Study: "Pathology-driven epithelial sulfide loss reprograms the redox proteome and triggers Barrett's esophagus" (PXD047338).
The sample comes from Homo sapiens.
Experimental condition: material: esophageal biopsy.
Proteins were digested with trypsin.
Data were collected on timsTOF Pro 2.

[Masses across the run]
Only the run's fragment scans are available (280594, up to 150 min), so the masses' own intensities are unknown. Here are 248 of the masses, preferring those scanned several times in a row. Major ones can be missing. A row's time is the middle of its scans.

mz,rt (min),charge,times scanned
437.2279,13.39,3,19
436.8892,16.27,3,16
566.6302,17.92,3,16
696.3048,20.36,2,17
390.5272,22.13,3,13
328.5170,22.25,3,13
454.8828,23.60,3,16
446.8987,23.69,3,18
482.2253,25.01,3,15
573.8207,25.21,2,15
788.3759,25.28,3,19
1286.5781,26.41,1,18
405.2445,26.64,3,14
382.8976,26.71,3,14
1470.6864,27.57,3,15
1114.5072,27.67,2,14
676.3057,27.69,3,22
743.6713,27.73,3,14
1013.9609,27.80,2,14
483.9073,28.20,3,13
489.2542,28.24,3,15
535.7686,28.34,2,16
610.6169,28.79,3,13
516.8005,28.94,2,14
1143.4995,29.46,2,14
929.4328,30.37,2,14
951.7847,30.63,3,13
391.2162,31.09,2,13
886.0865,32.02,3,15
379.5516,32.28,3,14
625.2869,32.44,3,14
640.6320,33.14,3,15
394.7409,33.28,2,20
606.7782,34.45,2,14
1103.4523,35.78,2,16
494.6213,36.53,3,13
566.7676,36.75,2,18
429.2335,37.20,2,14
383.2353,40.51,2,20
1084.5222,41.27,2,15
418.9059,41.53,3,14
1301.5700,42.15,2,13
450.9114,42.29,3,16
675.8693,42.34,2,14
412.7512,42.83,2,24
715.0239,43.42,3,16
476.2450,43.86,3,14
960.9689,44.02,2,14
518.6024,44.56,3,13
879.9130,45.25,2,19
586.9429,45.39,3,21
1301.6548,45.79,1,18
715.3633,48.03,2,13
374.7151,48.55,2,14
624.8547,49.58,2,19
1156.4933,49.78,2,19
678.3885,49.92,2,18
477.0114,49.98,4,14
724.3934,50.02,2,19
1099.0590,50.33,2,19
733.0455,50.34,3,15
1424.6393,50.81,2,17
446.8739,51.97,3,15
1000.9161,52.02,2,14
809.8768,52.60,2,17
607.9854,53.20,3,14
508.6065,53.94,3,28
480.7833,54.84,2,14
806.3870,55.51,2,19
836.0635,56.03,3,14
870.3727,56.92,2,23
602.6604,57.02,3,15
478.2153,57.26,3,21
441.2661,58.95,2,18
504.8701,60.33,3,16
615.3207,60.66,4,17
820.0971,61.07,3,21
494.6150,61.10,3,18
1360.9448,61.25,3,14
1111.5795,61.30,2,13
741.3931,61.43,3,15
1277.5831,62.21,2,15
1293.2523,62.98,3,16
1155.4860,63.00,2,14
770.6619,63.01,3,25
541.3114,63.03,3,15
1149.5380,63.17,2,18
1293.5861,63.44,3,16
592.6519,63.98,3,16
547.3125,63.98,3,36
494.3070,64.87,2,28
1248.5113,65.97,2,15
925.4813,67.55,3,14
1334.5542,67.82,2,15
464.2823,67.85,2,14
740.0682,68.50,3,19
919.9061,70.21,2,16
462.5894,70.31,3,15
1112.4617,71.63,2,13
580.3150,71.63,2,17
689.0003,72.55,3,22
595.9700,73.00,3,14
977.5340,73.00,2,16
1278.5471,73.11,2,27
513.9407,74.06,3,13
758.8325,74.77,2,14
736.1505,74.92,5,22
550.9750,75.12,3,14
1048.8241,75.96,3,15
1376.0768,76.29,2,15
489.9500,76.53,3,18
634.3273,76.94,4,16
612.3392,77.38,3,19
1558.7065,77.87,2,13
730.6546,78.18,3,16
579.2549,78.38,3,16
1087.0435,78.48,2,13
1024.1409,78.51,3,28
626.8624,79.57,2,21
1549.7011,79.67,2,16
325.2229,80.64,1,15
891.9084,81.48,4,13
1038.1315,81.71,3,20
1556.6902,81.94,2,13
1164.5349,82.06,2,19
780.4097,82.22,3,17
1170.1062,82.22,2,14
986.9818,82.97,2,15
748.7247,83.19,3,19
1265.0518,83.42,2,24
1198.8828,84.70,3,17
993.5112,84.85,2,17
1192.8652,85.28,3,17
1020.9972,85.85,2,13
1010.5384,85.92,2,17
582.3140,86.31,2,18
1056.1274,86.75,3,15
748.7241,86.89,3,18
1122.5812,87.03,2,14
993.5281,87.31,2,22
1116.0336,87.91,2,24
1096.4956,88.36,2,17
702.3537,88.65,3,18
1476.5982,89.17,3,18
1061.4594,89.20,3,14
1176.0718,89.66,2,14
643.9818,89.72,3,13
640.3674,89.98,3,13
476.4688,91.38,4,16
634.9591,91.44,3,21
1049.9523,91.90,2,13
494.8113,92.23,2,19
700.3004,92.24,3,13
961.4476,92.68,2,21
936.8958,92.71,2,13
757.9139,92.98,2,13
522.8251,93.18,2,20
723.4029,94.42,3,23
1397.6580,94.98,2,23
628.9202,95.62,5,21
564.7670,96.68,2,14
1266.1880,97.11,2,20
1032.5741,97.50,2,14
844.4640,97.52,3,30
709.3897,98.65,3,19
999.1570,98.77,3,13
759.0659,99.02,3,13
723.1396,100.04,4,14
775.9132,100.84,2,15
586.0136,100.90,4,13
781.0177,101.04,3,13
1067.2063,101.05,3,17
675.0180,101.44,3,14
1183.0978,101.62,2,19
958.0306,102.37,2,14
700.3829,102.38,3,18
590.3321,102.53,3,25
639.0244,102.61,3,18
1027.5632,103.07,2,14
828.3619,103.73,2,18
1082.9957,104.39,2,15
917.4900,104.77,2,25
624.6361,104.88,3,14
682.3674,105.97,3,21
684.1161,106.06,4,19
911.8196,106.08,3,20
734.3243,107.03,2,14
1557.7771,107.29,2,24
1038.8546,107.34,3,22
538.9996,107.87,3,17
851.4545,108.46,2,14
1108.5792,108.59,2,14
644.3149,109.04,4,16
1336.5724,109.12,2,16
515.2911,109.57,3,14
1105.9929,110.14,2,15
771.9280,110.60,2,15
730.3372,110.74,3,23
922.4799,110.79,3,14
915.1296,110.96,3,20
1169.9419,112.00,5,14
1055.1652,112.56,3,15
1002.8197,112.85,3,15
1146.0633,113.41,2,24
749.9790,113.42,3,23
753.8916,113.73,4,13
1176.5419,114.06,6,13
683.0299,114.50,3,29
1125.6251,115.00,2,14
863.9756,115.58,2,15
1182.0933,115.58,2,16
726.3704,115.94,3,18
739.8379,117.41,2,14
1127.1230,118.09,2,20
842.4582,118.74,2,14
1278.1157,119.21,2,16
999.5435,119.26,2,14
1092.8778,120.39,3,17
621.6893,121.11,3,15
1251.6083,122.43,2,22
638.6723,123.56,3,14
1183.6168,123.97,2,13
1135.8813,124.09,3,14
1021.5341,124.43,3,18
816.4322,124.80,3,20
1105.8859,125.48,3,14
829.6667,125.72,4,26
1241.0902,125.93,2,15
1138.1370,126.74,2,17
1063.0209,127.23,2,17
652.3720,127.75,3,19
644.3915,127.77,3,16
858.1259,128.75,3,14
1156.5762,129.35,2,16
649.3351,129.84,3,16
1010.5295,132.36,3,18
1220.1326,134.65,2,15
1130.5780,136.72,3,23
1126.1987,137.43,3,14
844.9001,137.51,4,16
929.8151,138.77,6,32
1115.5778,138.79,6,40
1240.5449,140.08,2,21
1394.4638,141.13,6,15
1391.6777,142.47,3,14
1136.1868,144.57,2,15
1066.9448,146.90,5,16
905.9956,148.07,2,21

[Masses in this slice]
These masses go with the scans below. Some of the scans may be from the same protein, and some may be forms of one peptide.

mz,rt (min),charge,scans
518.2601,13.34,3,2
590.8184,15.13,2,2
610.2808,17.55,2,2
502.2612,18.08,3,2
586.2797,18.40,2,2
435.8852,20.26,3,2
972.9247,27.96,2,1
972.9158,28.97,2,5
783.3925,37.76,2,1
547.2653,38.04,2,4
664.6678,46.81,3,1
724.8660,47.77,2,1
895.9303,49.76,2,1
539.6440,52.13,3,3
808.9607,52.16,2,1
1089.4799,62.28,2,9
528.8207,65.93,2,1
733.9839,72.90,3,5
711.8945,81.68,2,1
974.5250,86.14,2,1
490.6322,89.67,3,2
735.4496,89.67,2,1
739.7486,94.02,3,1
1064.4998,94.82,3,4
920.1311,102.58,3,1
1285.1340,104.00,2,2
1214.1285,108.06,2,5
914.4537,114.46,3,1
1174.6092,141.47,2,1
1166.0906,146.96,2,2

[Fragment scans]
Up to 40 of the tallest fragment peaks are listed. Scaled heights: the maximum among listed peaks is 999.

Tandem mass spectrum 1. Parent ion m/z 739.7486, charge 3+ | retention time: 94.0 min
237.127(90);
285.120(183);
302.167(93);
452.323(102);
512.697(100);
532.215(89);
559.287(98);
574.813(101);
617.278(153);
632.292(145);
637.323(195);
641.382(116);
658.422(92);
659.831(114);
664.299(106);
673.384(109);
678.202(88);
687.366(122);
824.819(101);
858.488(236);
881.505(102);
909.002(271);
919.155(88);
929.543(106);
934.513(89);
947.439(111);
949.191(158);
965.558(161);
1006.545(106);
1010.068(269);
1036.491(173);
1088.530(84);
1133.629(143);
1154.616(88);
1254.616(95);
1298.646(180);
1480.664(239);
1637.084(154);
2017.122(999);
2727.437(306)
Ranked matches:
1. SISITSALLTEKDAELEKLR | 0.90
From: CAP-Gly domain-containing linker protein 1 (CLIP1, P30622)
Marked peaks: 658.422 -> y5; 858.488 -> y7; 909.002 -> y16(2+); 965.558 -> y17(2+); 2017.122 -> y18

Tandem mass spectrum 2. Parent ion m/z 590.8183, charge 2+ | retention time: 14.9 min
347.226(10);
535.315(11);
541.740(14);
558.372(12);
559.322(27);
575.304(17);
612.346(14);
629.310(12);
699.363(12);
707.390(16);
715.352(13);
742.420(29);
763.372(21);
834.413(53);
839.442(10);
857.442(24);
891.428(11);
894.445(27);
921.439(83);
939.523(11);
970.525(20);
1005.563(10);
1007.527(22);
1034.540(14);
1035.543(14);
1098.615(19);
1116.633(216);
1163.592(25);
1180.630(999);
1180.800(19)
Ranked matches:
1. RVM(ox)ATTSASLK | 0.90
From: CAP-Gly domain-containing linker protein 1 (CLIP1, P30622)
Marked peaks: 347.226 -> y3; 575.304 -> b5; 612.346 -> b6-CH4SO; 707.390 -> y7; 763.372 -> b7; 834.413 -> b8; 857.442 -> b9-CH4SO; 921.439 -> b9; 970.525 -> b10-CH4SO; 1034.540 -> b10; 1035.543 -> b10+i; 1180.630 -> precursor

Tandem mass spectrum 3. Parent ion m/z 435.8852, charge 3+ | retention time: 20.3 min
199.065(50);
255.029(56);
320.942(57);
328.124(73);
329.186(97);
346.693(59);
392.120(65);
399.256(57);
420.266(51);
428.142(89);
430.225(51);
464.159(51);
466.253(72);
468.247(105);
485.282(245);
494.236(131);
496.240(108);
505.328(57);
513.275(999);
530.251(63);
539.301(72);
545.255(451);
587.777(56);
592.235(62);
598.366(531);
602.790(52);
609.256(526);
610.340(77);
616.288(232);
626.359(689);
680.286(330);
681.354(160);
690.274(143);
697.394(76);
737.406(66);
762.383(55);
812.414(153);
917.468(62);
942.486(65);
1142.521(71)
Ranked matches:
1. LRENLADM(ox)EAK | 0.90
From: CAP-Gly domain-containing linker protein 1 (CLIP1, P30622)
Marked peaks: 329.186 -> y3-H2O; 430.225 -> y4-CH4SO; 485.282 -> a4; 496.240 -> b4-NH3; 513.275 -> b4; 545.255 -> y5-CH4SO; 587.777 -> y10-H2O(2+); 592.235 -> y5-NH3; 598.366 -> a5; 609.256 -> y5; 616.288 -> y6-CH4SO; 626.359 -> b5; 680.286 -> y6; 697.394 -> b6; 812.414 -> b7; 1142.521 -> b10-NH3

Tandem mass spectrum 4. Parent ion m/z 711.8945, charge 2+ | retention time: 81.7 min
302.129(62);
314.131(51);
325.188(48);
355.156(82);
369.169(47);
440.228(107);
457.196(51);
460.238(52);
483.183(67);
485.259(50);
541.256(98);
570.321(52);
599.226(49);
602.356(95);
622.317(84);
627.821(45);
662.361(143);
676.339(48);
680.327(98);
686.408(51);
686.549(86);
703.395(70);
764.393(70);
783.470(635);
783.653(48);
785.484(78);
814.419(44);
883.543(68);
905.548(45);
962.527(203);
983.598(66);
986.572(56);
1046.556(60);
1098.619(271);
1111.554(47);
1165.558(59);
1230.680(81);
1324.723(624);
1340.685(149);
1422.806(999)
Ranked matches:
1. VPQDTVPGVELLR | 0.99
From: Protocadherin Fat 2 (FAT2, Q9NYQ8)
Marked peaks: 325.188 -> b3; 541.256 -> b5; 622.317 -> b6-H2O; 662.361 -> y12(2+); 686.408 -> y6; 703.395 -> precursor-NH3(2+); 783.470 -> y7; 983.598 -> y9; 1098.619 -> y10; 1230.680 -> b12-H2O

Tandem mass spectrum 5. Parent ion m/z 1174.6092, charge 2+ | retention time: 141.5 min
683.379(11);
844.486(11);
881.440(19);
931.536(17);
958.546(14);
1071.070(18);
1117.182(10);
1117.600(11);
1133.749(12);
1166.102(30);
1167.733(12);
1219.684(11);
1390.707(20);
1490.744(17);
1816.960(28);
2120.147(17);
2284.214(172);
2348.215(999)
Ranked matches:
1. DLGM(ox)VTILVQDTDTALKELEK | 0.60
2. another sequence or form | 0.40
From: Bifunctional epoxide hydrolase 2 (EPHX2, P34913), if the peptide is right
Marked peaks: 931.536 -> y8; 958.546 -> b9; 1166.102 -> precursor-NH3(2+); 1390.707 -> y12; 1816.960 -> y16; 2120.147 -> y19; 2348.215 -> precursor

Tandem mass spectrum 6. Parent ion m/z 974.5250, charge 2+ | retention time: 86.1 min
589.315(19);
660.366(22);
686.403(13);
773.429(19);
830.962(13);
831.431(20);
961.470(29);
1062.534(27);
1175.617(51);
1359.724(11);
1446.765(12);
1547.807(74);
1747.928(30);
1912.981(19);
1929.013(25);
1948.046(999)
Ranked matches:
1. SISITSALLTEKDAELEK | 0.99
From: CAP-Gly domain-containing linker protein 1 (CLIP1, P30622)
Marked peaks: 589.315 -> b6; 660.366 -> b7; 773.429 -> b8; 830.962 -> y15(2+); 961.470 -> y8; 1062.534 -> y9; 1175.617 -> y10; 1359.724 -> b13; 1446.765 -> y13; 1547.807 -> y14; 1747.928 -> y16; 1948.046 -> precursor

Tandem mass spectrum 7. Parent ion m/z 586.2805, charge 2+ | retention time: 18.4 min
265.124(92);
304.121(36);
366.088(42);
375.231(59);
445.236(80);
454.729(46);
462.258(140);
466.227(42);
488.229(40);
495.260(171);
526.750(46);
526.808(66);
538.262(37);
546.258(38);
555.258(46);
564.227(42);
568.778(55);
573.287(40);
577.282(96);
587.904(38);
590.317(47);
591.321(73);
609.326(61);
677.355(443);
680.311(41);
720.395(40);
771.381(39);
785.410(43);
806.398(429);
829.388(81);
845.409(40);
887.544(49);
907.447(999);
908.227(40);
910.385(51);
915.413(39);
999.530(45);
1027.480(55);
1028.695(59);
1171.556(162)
Ranked matches:
1. TYTESQSSLR | 0.99
From: PDZ and LIM domain protein 2 (PDLIM2, Q96JY6)
Marked peaks: 375.231 -> y3; 445.236 -> y4-NH3; 462.258 -> y4; 526.750 -> y9-H2O(2+); 564.227 -> b5-H2O; 573.287 -> y5-NH3; 577.282 -> precursor-H2O(2+); 590.317 -> y5; 677.355 -> y6; 806.398 -> y7; 907.447 -> y8; 1171.556 -> precursor

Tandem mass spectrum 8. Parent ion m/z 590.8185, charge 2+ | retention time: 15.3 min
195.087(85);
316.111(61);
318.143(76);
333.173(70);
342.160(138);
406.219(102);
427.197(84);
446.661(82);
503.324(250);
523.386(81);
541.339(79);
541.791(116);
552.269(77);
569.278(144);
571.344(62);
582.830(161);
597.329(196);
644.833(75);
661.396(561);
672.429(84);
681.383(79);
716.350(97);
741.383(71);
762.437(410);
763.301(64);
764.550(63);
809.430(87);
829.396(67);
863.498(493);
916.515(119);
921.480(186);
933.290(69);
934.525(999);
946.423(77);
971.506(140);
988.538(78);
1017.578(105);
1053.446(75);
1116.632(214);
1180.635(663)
Ranked matches:
1. VM(ox)ATTSASLKR | 0.99
From: CAP-Gly domain-containing linker protein 1 (CLIP1, P30622)
Marked peaks: 318.143 -> b3; 503.324 -> y4; 661.396 -> y6; 762.437 -> y7; 863.498 -> y8; 916.515 -> y9-H2O; 934.525 -> y9

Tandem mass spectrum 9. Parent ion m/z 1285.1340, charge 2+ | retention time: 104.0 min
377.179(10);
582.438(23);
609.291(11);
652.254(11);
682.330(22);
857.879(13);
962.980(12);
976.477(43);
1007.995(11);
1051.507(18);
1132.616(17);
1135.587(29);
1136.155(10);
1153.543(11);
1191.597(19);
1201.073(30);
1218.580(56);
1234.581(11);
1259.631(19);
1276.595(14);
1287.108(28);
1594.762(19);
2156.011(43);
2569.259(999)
Ranked matches:
1. AVEIGPDQDLDVVEITENSQELR | 0.60
2. another sequence or form | 0.40
From: Transmembrane protease serine 4 (TMPRSS4, Q9NRS4), if the peptide is right
Marked peaks: 682.330 -> b7; 976.477 -> y8; 1153.543 -> b11; 1218.580 -> y10; 1234.581 -> b12-H2O; 2569.259 -> precursor

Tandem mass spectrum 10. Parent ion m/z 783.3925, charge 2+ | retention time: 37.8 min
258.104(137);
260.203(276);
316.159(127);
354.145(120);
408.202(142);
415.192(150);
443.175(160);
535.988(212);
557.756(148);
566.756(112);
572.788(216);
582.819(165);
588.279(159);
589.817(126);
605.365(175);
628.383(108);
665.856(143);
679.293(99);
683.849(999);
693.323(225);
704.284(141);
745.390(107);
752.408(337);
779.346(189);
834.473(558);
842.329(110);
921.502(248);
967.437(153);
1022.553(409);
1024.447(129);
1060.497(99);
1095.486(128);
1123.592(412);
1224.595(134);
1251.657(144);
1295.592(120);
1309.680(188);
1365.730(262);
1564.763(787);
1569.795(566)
Ranked matches:
1. AEGGGATTSTQVM(ox)VIK | 0.99
From: Methyl-CpG-binding protein 2 (MECP2, P51608)
Marked peaks: 258.104 -> b3; 354.145 -> b5-H2O; 605.365 -> y5; 834.473 -> y7; 921.502 -> y8; 1022.553 -> y9; 1060.497 -> b12; 1123.592 -> y10; 1251.657 -> y12

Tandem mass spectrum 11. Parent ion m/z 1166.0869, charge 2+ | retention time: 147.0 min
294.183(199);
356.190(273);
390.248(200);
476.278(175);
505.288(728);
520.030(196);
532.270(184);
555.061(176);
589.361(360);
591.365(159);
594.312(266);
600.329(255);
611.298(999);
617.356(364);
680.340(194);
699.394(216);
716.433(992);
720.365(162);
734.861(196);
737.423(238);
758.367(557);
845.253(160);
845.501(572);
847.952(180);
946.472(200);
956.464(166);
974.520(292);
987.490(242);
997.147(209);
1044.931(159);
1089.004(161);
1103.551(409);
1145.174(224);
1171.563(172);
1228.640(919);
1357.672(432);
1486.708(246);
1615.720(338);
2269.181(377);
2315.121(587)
Ranked matches:
1. LIYNIVEEEPLM(ox)LFTTDFK | 0.90
From: Protocadherin Fat 2 (FAT2, Q9NYQ8)
Marked peaks: 294.183 -> y2; 600.329 -> b5-NH3; 611.298 -> y5; 617.356 -> b5; 699.394 -> b6-NH3; 716.433 -> b6; 734.861 -> y12-H2O(2+); 758.367 -> y6; 974.520 -> b8; 1103.551 -> b9; 1228.640 -> y10; 1357.672 -> y11; 1486.708 -> y12

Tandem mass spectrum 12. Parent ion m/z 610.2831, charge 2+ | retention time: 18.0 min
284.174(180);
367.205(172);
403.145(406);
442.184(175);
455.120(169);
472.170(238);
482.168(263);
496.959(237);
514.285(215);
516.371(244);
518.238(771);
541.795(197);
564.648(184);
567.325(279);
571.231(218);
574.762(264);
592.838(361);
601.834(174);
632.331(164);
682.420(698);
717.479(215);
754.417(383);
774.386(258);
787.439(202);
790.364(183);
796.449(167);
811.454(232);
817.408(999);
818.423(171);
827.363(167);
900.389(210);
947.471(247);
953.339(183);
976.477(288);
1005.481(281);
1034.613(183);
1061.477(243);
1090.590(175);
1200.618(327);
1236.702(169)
Ranked matches:
1. ASDESVLSM(ox)HK | 0.99
From: Bifunctional epoxide hydrolase 2 (EPHX2, P34913)
Marked peaks: 284.174 -> y2; 367.205 -> y3-CH4SO; 403.145 -> b4; 472.170 -> b5-H2O; 518.238 -> y4; 567.325 -> y5-CH4SO; 571.231 -> b6-H2O; 574.762 -> y10(2+); 817.408 -> y7; 1061.477 -> y9

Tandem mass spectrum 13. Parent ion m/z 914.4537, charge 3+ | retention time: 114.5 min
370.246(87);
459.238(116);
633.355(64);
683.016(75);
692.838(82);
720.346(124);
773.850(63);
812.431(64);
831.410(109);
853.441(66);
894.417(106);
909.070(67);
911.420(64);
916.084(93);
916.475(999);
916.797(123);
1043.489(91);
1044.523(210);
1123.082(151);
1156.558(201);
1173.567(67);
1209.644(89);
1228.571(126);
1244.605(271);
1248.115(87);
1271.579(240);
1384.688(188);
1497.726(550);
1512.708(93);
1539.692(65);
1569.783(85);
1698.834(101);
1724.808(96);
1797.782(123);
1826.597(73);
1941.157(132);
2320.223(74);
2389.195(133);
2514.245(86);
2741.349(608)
Ranked matches:
1. (pyro)-QKEVNENFAIDLIAEQPVSEVETR | 0.90
From: NADH dehydrogenase [ubiquinone] iron-sulfur protein 6, mitochondrial (NDUFS6, O75380)
Marked peaks: 692.838 -> b12(2+); 720.346 -> y6; 916.475 -> y8; 1043.489 -> b9; 1044.523 -> y9; 1156.558 -> b10; 1173.567 -> y10; 1244.605 -> y11; 1271.579 -> b11; 1384.688 -> b12; 1497.726 -> b13; 2741.349 -> precursor

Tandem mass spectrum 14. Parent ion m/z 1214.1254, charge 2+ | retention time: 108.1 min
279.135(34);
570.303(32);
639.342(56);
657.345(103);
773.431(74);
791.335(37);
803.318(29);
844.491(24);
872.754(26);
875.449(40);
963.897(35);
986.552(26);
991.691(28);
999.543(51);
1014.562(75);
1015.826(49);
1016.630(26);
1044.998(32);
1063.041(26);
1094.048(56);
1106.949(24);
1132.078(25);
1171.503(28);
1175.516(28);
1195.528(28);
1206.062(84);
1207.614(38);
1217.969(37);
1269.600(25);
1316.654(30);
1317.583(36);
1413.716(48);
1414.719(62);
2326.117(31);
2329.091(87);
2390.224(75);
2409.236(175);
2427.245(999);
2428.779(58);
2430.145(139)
Ranked matches:
1. AVASLNTPFIPANPNM(ox)SPLESIK | 0.60
2. another sequence or form | 0.40
From: Bifunctional epoxide hydrolase 2 (EPHX2, P34913), if the peptide is right
Marked peaks: 639.342 -> b7-H2O; 657.345 -> b7; 773.431 -> y7; 1014.562 -> b10; 1316.654 -> y12; 1413.716 -> y13; 1414.719 -> y13+i; 2427.245 -> precursor

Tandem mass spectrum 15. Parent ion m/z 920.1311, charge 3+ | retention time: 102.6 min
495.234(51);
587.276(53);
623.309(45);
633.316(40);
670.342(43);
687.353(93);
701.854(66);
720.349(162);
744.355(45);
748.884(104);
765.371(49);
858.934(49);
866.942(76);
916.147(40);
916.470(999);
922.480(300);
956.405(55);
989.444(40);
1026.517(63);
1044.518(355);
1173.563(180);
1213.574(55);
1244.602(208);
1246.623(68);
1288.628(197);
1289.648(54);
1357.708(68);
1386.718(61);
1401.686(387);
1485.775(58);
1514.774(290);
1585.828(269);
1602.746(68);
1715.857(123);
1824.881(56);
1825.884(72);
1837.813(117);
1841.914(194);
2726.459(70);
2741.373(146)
Relative to scan 13, the neutral mass is about 17.03 Da heavier. Shared peaks include scan 13's y6, y8, y9, y10 and y11. Moved by the same mass: that scan's b11 to 1288.628, b13 to 1514.774.
Ranked matches:
1. QKEVNENFAIDLIAEQPVSEVETR | 0.90
From: NADH dehydrogenase [ubiquinone] iron-sulfur protein 6, mitochondrial (NDUFS6, O75380)
Marked peaks: 495.234 -> b8(2+); 587.276 -> y10(2+); 633.316 -> y5; 670.342 -> y12-H2O(2+); 720.349 -> y6; 748.884 -> b13-H2O(2+); 916.470 -> y8; 989.444 -> b8; 1026.517 -> y9-H2O; 1044.518 -> y9; 1173.563 -> y10; 1244.602 -> y11; 1288.628 -> b11; 1357.708 -> y12; 1401.686 -> b12; 1514.774 -> b13; 1585.828 -> b14; 1824.881 -> b16-H2O; 1825.884 -> b16-NH3

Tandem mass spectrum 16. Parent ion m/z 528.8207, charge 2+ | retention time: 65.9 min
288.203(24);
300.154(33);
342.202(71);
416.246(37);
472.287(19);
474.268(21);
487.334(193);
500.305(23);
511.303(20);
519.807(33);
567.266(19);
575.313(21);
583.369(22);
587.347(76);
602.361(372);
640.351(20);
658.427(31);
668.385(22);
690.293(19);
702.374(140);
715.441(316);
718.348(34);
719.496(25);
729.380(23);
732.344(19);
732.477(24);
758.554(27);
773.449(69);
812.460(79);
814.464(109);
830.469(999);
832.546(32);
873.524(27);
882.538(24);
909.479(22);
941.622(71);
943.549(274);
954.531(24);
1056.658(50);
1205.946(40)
Ranked matches:
1. LLDLDALRK | 0.99
From: CAP-Gly domain-containing linker protein 1 (CLIP1, P30622)
Marked peaks: 300.154 -> internal-LDA; 342.202 -> b3; 472.287 -> y8(2+); 487.334 -> y4; 602.361 -> y5; 715.441 -> y6; 812.460 -> y7-H2O; 830.469 -> y7; 943.549 -> y8

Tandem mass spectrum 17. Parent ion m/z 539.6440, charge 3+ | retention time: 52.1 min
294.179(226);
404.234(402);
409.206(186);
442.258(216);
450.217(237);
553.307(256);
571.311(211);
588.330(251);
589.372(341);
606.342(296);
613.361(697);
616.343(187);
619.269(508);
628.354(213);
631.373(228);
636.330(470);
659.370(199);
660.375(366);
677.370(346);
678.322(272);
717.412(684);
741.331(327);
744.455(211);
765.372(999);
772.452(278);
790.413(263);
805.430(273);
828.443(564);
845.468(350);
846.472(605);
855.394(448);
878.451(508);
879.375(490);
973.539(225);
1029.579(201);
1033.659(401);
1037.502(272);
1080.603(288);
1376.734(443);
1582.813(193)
Ranked matches:
1. KISGTTALQEALKEK | 0.90
From: CAP-Gly domain-containing linker protein 1 (CLIP1, P30622) (or a close relative)
Marked peaks: 571.311 -> b6-NH3; 588.330 -> b6; 616.343 -> y11(2+); 631.373 -> a7; 659.370 -> b7; 717.412 -> y6; 744.455 -> a8; 772.452 -> b8; 828.443 -> y7-NH3; 845.468 -> y7; 1029.579 -> y9

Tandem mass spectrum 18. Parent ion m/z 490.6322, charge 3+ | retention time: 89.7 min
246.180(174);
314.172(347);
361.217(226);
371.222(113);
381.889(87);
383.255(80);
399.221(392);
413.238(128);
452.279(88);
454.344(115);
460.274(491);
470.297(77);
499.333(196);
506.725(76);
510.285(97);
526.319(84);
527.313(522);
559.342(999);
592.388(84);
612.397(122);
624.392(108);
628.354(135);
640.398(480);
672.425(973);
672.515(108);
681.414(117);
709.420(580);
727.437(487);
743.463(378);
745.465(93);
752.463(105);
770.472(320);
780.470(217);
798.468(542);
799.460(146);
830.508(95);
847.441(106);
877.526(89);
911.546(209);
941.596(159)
Ranked matches:
1. KLVEGLSALVVDVK | 0.99
From: Thymidine phosphorylase (TYMP, P19971)
Marked peaks: 246.180 -> y2; 314.172 -> internal-VVD; 399.221 -> internal-LVEG; 413.238 -> internal-VVDV; 452.279 -> b4-H2O; 460.274 -> y4; 470.297 -> b4; 510.285 -> b5-NH3; 527.313 -> b5; 559.342 -> y5; 640.398 -> b6; 672.425 -> y6; 709.420 -> b7-H2O; 727.437 -> b7; 743.463 -> y7; 770.472 -> a8; 798.468 -> b8; 911.546 -> b9

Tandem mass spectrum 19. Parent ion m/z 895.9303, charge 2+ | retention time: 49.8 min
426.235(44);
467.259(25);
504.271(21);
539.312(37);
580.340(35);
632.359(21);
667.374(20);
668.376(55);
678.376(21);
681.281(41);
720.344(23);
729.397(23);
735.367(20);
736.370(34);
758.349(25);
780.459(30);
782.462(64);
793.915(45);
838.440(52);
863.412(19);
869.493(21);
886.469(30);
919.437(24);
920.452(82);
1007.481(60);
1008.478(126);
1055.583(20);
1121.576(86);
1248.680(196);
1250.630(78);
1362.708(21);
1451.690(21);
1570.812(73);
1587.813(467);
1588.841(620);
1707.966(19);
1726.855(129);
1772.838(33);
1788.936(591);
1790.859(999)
Ranked matches:
1. FKM(ox)EESYDLKDTLR | 0.60
2. another sequence or form | 0.40
From: Serpin B4 (SERPINB4, P48594), if the peptide is right
Marked peaks: 504.271 -> y4; 681.281 -> b5; 758.349 -> y12(2+); 1790.859 -> precursor

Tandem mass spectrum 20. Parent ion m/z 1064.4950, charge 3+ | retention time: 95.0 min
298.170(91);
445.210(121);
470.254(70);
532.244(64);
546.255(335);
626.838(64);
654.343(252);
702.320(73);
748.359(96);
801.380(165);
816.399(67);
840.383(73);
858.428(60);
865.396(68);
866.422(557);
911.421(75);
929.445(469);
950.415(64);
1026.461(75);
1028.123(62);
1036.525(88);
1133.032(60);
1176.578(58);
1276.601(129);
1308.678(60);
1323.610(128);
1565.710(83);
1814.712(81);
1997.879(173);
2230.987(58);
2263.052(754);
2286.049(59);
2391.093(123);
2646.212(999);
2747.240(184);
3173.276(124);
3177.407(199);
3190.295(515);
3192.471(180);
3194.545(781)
Ranked matches:
1. (ac)-AALM(ox)TPGTGAPPAPGDFSGEGSQGLPDPSPEPK | 0.90
From: Thymidine phosphorylase (TYMP, P19971)
Marked peaks: 298.170 -> b3; 445.210 -> b4; 470.254 -> y4; 546.255 -> b5; 654.343 -> y6; 801.380 -> b8; 840.383 -> b9-H2O; 866.422 -> y8; 911.421 -> b10-H2O; 929.445 -> b10; 1026.461 -> y21-NH3(2+); 1036.525 -> y10; 1176.578 -> b13-H2O; 1323.610 -> y28(2+); 1997.879 -> y20; 2263.052 -> y23; 2391.093 -> y25; 2646.212 -> y28; 2747.240 -> y29

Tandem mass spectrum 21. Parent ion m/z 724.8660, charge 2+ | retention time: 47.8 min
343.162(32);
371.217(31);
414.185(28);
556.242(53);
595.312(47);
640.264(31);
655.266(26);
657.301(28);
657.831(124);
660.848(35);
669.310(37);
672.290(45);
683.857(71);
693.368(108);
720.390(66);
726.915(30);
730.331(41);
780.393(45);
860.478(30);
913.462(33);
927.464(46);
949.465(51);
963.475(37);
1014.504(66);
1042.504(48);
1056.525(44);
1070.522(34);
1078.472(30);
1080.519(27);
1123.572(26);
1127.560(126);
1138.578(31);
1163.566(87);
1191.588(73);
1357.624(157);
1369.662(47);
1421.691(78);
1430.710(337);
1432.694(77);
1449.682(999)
Ranked matches:
1. EKLENDIAEIM(ox)K | 0.90
From: CAP-Gly domain-containing linker protein 1 (CLIP1, P30622)
Marked peaks: 720.390 -> y6; 913.462 -> b8; 949.465 -> y8; 1014.504 -> a9; 1042.504 -> b9; 1191.588 -> y10

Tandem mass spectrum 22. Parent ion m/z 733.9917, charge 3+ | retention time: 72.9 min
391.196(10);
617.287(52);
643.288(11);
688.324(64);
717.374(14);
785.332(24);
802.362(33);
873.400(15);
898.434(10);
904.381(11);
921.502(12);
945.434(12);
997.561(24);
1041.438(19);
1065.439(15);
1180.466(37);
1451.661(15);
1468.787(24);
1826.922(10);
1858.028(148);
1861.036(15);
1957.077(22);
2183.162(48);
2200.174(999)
Ranked matches:
1. FYQTSVESTDFANAPEESR + a sodium ion in place of a proton (+21.982 Da) (site open) | 0.40
2. another sequence or form | 0.60
From: Serpin B4 (SERPINB4, P48594), if the peptide is right
Marked peaks: 391.196 -> y3; 617.287 -> y5; 688.324 -> y6; 785.332 -> y7-NH3; 802.362 -> y7; 873.400 -> y8; 1065.439 -> b9; 1180.466 -> b10

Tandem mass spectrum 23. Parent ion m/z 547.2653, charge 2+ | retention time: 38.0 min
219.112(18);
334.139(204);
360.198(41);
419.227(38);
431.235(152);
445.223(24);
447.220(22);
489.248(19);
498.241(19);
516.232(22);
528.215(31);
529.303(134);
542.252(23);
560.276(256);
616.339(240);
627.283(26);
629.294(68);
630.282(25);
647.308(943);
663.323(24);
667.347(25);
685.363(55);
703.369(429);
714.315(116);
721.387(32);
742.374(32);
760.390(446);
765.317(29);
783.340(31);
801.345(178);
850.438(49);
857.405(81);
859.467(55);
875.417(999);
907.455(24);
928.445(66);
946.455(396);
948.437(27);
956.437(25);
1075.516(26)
Ranked matches:
1. FADLSEAANR | 0.99
From: Vimentin (VIM, P08670)
Marked peaks: 219.112 -> b2; 334.139 -> b3; 360.198 -> y3; 419.227 -> a4; 431.235 -> y4; 447.220 -> b4; 560.276 -> y5; 629.294 -> y6-H2O; 630.282 -> y6-NH3; 647.308 -> y6; 742.374 -> y7-H2O; 760.390 -> y7; 857.405 -> y8-H2O; 875.417 -> y8; 928.445 -> y9-H2O; 946.455 -> y9

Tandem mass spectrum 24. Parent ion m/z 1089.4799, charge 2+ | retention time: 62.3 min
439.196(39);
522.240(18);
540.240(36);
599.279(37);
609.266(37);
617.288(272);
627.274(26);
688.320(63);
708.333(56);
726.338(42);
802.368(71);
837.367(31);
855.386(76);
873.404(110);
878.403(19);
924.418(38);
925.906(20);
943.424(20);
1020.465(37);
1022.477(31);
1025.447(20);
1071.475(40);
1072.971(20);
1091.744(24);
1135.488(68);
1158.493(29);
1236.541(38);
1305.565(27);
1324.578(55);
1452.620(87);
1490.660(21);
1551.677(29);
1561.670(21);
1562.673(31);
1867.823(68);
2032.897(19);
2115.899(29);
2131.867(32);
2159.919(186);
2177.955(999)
Ranked matches:
1. FYQTSVESTDFANAPEESR | 0.99
From: Serpin B4 (SERPINB4, P48594)
Marked peaks: 439.196 -> b3; 522.240 -> b4-H2O; 540.240 -> b4; 599.279 -> y5-H2O; 609.266 -> b5-H2O; 617.288 -> y5; 627.274 -> b5; 688.320 -> y6; 708.333 -> b6-H2O; 726.338 -> b6; 802.368 -> y7; 837.367 -> b7-H2O; 855.386 -> b7; 873.404 -> y8; 924.418 -> b8-H2O; 925.906 -> y17-NH3(2+); 1020.465 -> y9; 1025.447 -> b9-H2O; 1135.488 -> y10; 1158.493 -> b10; 1236.541 -> y11; 1305.565 -> b11; 1452.620 -> y13; 1490.660 -> b13; 1551.677 -> y14; 1561.670 -> b14; 1562.673 -> b14+i; 1867.823 -> y17; 2177.955 -> precursor

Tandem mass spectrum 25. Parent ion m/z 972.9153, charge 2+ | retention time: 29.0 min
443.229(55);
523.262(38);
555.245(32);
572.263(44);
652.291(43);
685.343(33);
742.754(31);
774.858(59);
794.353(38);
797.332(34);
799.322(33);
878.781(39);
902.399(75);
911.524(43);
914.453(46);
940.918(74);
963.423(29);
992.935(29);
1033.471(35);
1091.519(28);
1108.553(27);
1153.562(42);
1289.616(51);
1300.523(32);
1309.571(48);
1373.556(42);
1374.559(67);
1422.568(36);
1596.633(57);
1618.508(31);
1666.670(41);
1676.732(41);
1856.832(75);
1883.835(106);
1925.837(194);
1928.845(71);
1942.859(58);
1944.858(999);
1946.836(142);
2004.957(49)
Ranked matches:
1. AAQTAEDAM(diox)QIMEQM(ox)TK | 0.30
2. AAQTAEDAMQIM(diox)EQM(ox)TK | 0.10
3. another sequence or form | 0.60
From: CAP-Gly domain-containing linker protein 1 (CLIP1, P30622), if the peptide is right
Marked peaks (best match): 443.229 -> b5; 523.262 -> y4; 555.245 -> b6-NH3; 572.263 -> b6; 652.291 -> y5; 940.918 -> precursor-CH4SO(2+); 1309.571 -> y11-CH4SO; 1373.556 -> y11; 1374.559 -> y11+i; 1422.568 -> b13

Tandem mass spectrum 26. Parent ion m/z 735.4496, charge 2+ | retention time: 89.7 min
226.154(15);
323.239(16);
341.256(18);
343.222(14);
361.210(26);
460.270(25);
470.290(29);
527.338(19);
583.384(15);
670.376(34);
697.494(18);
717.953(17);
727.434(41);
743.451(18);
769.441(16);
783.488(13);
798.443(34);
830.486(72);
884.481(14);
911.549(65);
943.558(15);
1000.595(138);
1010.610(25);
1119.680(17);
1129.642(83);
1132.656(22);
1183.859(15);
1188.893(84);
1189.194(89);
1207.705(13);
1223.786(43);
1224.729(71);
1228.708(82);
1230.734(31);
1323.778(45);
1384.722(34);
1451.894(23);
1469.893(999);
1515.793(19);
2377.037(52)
Same neutral mass as scan 18, in a different charge state and at about the same time. Recurring here: scan 18's b4, b7, b9, y4 and y7.
Ranked matches:
1. KLVEGLSALVVDVK | 0.99
From: Thymidine phosphorylase (TYMP, P19971)
Marked peaks: 323.239 -> b3-H2O; 341.256 -> b3; 361.210 -> y3; 460.270 -> y4; 470.290 -> b4; 727.434 -> b7; 743.451 -> y7; 830.486 -> y8; 911.549 -> b9; 943.558 -> y9; 1000.595 -> y10; 1010.610 -> b10; 1129.642 -> y11; 1207.705 -> b12-NH3; 1224.729 -> b12; 1228.708 -> y12; 1323.778 -> b13

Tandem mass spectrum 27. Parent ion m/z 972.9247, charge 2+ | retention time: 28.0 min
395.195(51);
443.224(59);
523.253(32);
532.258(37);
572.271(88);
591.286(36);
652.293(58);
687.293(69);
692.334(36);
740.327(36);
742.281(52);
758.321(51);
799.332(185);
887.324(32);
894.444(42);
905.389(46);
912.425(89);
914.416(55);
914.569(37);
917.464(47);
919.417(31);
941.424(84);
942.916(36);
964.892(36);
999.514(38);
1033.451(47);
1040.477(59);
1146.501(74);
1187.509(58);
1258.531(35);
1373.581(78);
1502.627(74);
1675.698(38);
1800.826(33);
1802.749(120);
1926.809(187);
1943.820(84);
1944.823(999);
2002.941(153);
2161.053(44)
Ranked matches:
1. AAQTAEDAM(ox)QIMEQM(diox)TK | 0.55
2. AAQTAEDAM(ox)QIM(diox)EQMTK | 0.35
3. another sequence or form | 0.10
From: CAP-Gly domain-containing linker protein 1 (CLIP1, P30622)
Marked peaks (best match): 443.224 -> b5; 572.271 -> b6; 687.293 -> b7; 740.327 -> b8-H2O; 758.321 -> b8; 799.332 -> y6; 912.425 -> y7; 1040.477 -> y8; 1146.501 -> b11; 1187.509 -> y9; 1258.531 -> y10; 1373.581 -> y11; 1502.627 -> y12; 1802.749 -> y15; 1944.823 -> precursor

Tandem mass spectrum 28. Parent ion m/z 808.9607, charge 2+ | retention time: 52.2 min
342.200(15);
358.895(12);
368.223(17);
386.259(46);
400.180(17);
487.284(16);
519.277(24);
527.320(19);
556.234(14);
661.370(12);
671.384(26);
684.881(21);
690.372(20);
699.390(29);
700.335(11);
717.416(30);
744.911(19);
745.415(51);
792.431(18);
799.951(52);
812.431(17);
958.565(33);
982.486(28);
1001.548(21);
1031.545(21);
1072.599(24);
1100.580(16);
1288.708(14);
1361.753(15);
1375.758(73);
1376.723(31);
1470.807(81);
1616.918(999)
Ranked matches:
1. KISGTTALQEALKEK | 0.99
From: CAP-Gly domain-containing linker protein 1 (CLIP1, P30622) (or a close relative)
Marked peaks: 368.223 -> b4-H2O; 487.284 -> b5; 671.384 -> b13(2+); 699.390 -> y6-H2O; 717.416 -> y6; 744.911 -> y14(2+); 799.951 -> precursor-H2O(2+); 958.565 -> y8; 1072.599 -> a11; 1100.580 -> b11; 1288.708 -> y12; 1375.758 -> y13; 1470.807 -> b14; 1616.918 -> precursor

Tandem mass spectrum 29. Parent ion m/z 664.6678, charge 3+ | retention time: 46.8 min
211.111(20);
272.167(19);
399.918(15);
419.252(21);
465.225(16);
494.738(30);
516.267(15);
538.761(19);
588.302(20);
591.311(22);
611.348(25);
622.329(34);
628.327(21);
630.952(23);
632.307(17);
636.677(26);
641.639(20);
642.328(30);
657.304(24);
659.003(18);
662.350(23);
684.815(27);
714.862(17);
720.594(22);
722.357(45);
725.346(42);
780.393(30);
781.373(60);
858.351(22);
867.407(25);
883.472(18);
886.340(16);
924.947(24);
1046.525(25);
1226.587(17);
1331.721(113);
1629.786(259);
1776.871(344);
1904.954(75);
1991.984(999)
Ranked matches:
1. SKFADLSEAANRNNDALR | 0.90
From: Vimentin (VIM, P08670)
Marked peaks: 588.302 -> y5; 657.304 -> y12-NH3(2+); 659.003 -> precursor-NH3(3+); 662.350 -> b6; 722.357 -> y13(2+); 1226.587 -> y11-NH3; 1629.786 -> y15; 1776.871 -> y16; 1904.954 -> y17; 1991.984 -> precursor

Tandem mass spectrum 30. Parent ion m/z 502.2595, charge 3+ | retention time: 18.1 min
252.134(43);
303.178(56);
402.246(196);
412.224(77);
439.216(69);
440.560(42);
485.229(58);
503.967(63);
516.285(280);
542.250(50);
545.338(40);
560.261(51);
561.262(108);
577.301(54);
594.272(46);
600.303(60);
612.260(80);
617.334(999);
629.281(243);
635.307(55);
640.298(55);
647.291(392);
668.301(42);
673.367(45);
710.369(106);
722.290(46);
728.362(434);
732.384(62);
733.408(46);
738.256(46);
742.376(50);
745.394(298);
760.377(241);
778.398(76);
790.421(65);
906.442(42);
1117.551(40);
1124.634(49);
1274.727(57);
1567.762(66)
Ranked matches:
1. LMSALTQLKESM(ox)H | 0.30
2. GYIPIYTPFFMR | 0.10
3. another sequence or form | 0.60
From: Isoform 5 of Disabled homolog 2-interacting protein (DAB2IP, Q5VWQ8-5), if the peptide is right
Marked peaks (best match): 516.285 -> b5; 617.334 -> b6; 629.281 -> y5-H2O; 647.291 -> y5; 728.362 -> b7-NH3; 745.394 -> b7; 760.377 -> y6

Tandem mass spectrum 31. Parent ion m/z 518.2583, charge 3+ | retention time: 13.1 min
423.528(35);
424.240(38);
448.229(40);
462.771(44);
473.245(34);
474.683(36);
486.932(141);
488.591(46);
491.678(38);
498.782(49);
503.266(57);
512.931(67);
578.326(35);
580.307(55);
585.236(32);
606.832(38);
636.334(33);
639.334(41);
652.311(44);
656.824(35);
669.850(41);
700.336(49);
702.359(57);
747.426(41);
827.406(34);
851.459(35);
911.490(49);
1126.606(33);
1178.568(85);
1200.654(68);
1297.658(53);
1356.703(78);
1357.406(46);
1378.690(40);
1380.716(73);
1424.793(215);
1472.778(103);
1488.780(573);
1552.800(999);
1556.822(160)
Ranked matches: no reliable match

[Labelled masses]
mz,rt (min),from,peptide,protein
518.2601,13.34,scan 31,unassigned,-
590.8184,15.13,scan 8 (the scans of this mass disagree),VM(ox)ATTSASLKR,CLIP1
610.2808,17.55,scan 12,ASDESVLSM(ox)HK,EPHX2
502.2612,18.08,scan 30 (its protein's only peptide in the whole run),LMSALTQLKESM(ox)H (only a guess),"DAB2IP, if the peptide is right (rests on one peptide)"
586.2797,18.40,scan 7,TYTESQSSLR,PDLIM2
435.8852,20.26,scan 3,LRENLADM(ox)EAK,CLIP1
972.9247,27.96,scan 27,AAQTAEDAM(ox)QIMEQM(diox)TK (site uncertain),CLIP1
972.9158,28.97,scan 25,AAQTAEDAM(diox)QIMEQM(ox)TK (only a guess),"CLIP1, if the peptide is right"
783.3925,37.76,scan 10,AEGGGATTSTQVM(ox)VIK,MECP2
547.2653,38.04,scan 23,FADLSEAANR,VIM
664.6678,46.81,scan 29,SKFADLSEAANRNNDALR,VIM
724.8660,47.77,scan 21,EKLENDIAEIM(ox)K,CLIP1
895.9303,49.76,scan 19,FKM(ox)EESYDLKDTLR (uncertain),"SERPINB4, if the peptide is right"
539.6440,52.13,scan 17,KISGTTALQEALKEK,CLIP1 (or a close relative)
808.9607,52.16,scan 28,KISGTTALQEALKEK,CLIP1 (or a close relative)
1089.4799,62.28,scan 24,FYQTSVESTDFANAPEESR,SERPINB4
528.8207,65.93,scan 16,LLDLDALRK,CLIP1
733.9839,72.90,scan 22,"FYQTSVESTDFANAPEESR and a sodium ion in place of a proton (+21.982 Da), position not fixed by the fragments (only a guess)","SERPINB4, if the peptide is right"
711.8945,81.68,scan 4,VPQDTVPGVELLR,FAT2
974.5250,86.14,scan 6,SISITSALLTEKDAELEK,CLIP1
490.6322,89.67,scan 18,KLVEGLSALVVDVK,TYMP
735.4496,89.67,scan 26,KLVEGLSALVVDVK,TYMP
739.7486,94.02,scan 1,SISITSALLTEKDAELEKLR,CLIP1
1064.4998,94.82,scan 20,(ac)-AALM(ox)TPGTGAPPAPGDFSGEGSQGLPDPSPEPK,TYMP
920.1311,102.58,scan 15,QKEVNENFAIDLIAEQPVSEVETR,NDUFS6
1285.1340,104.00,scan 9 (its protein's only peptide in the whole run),AVEIGPDQDLDVVEITENSQELR (uncertain),"TMPRSS4, if the peptide is right (rests on one peptide)"
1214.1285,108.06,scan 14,AVASLNTPFIPANPNM(ox)SPLESIK (uncertain),"EPHX2, if the peptide is right"
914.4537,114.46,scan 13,(pyro)-QKEVNENFAIDLIAEQPVSEVETR,NDUFS6
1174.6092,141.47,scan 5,DLGM(ox)VTILVQDTDTALKELEK (uncertain),"EPHX2, if the peptide is right"
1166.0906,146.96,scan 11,LIYNIVEEEPLM(ox)LFTTDFK,FAT2

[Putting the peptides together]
- Scans 1, 2, 3, 6, 8, 16, 17, 21, 27 and 28: 9 peptides of CAP-Gly domain-containing linker protein 1 (CLIP1, P30622). These scans cover residues 298-309, 346-360, 773-781, 898-908, 924-935, 1084-1100 and 1234-1253 of its 1438 residues. 1 of the peptides could also come from a close relative. Scan 25 may belong here too.
- Scans 4 and 11: 2 peptides of Protocadherin Fat 2 (FAT2, Q9NYQ8). These scans cover residues 1457-1469 and 2203-2221 of its 4349 residues.
- Scans 18, 20 and 26: 2 peptides of Thymidine phosphorylase (TYMP, P19971). These scans cover residues 2-34 and 222-235 of its 482 residues.
- Scans 23 and 29: 2 peptides of Vimentin (VIM, P08670). These scans cover residues 293-310 of its 466 residues.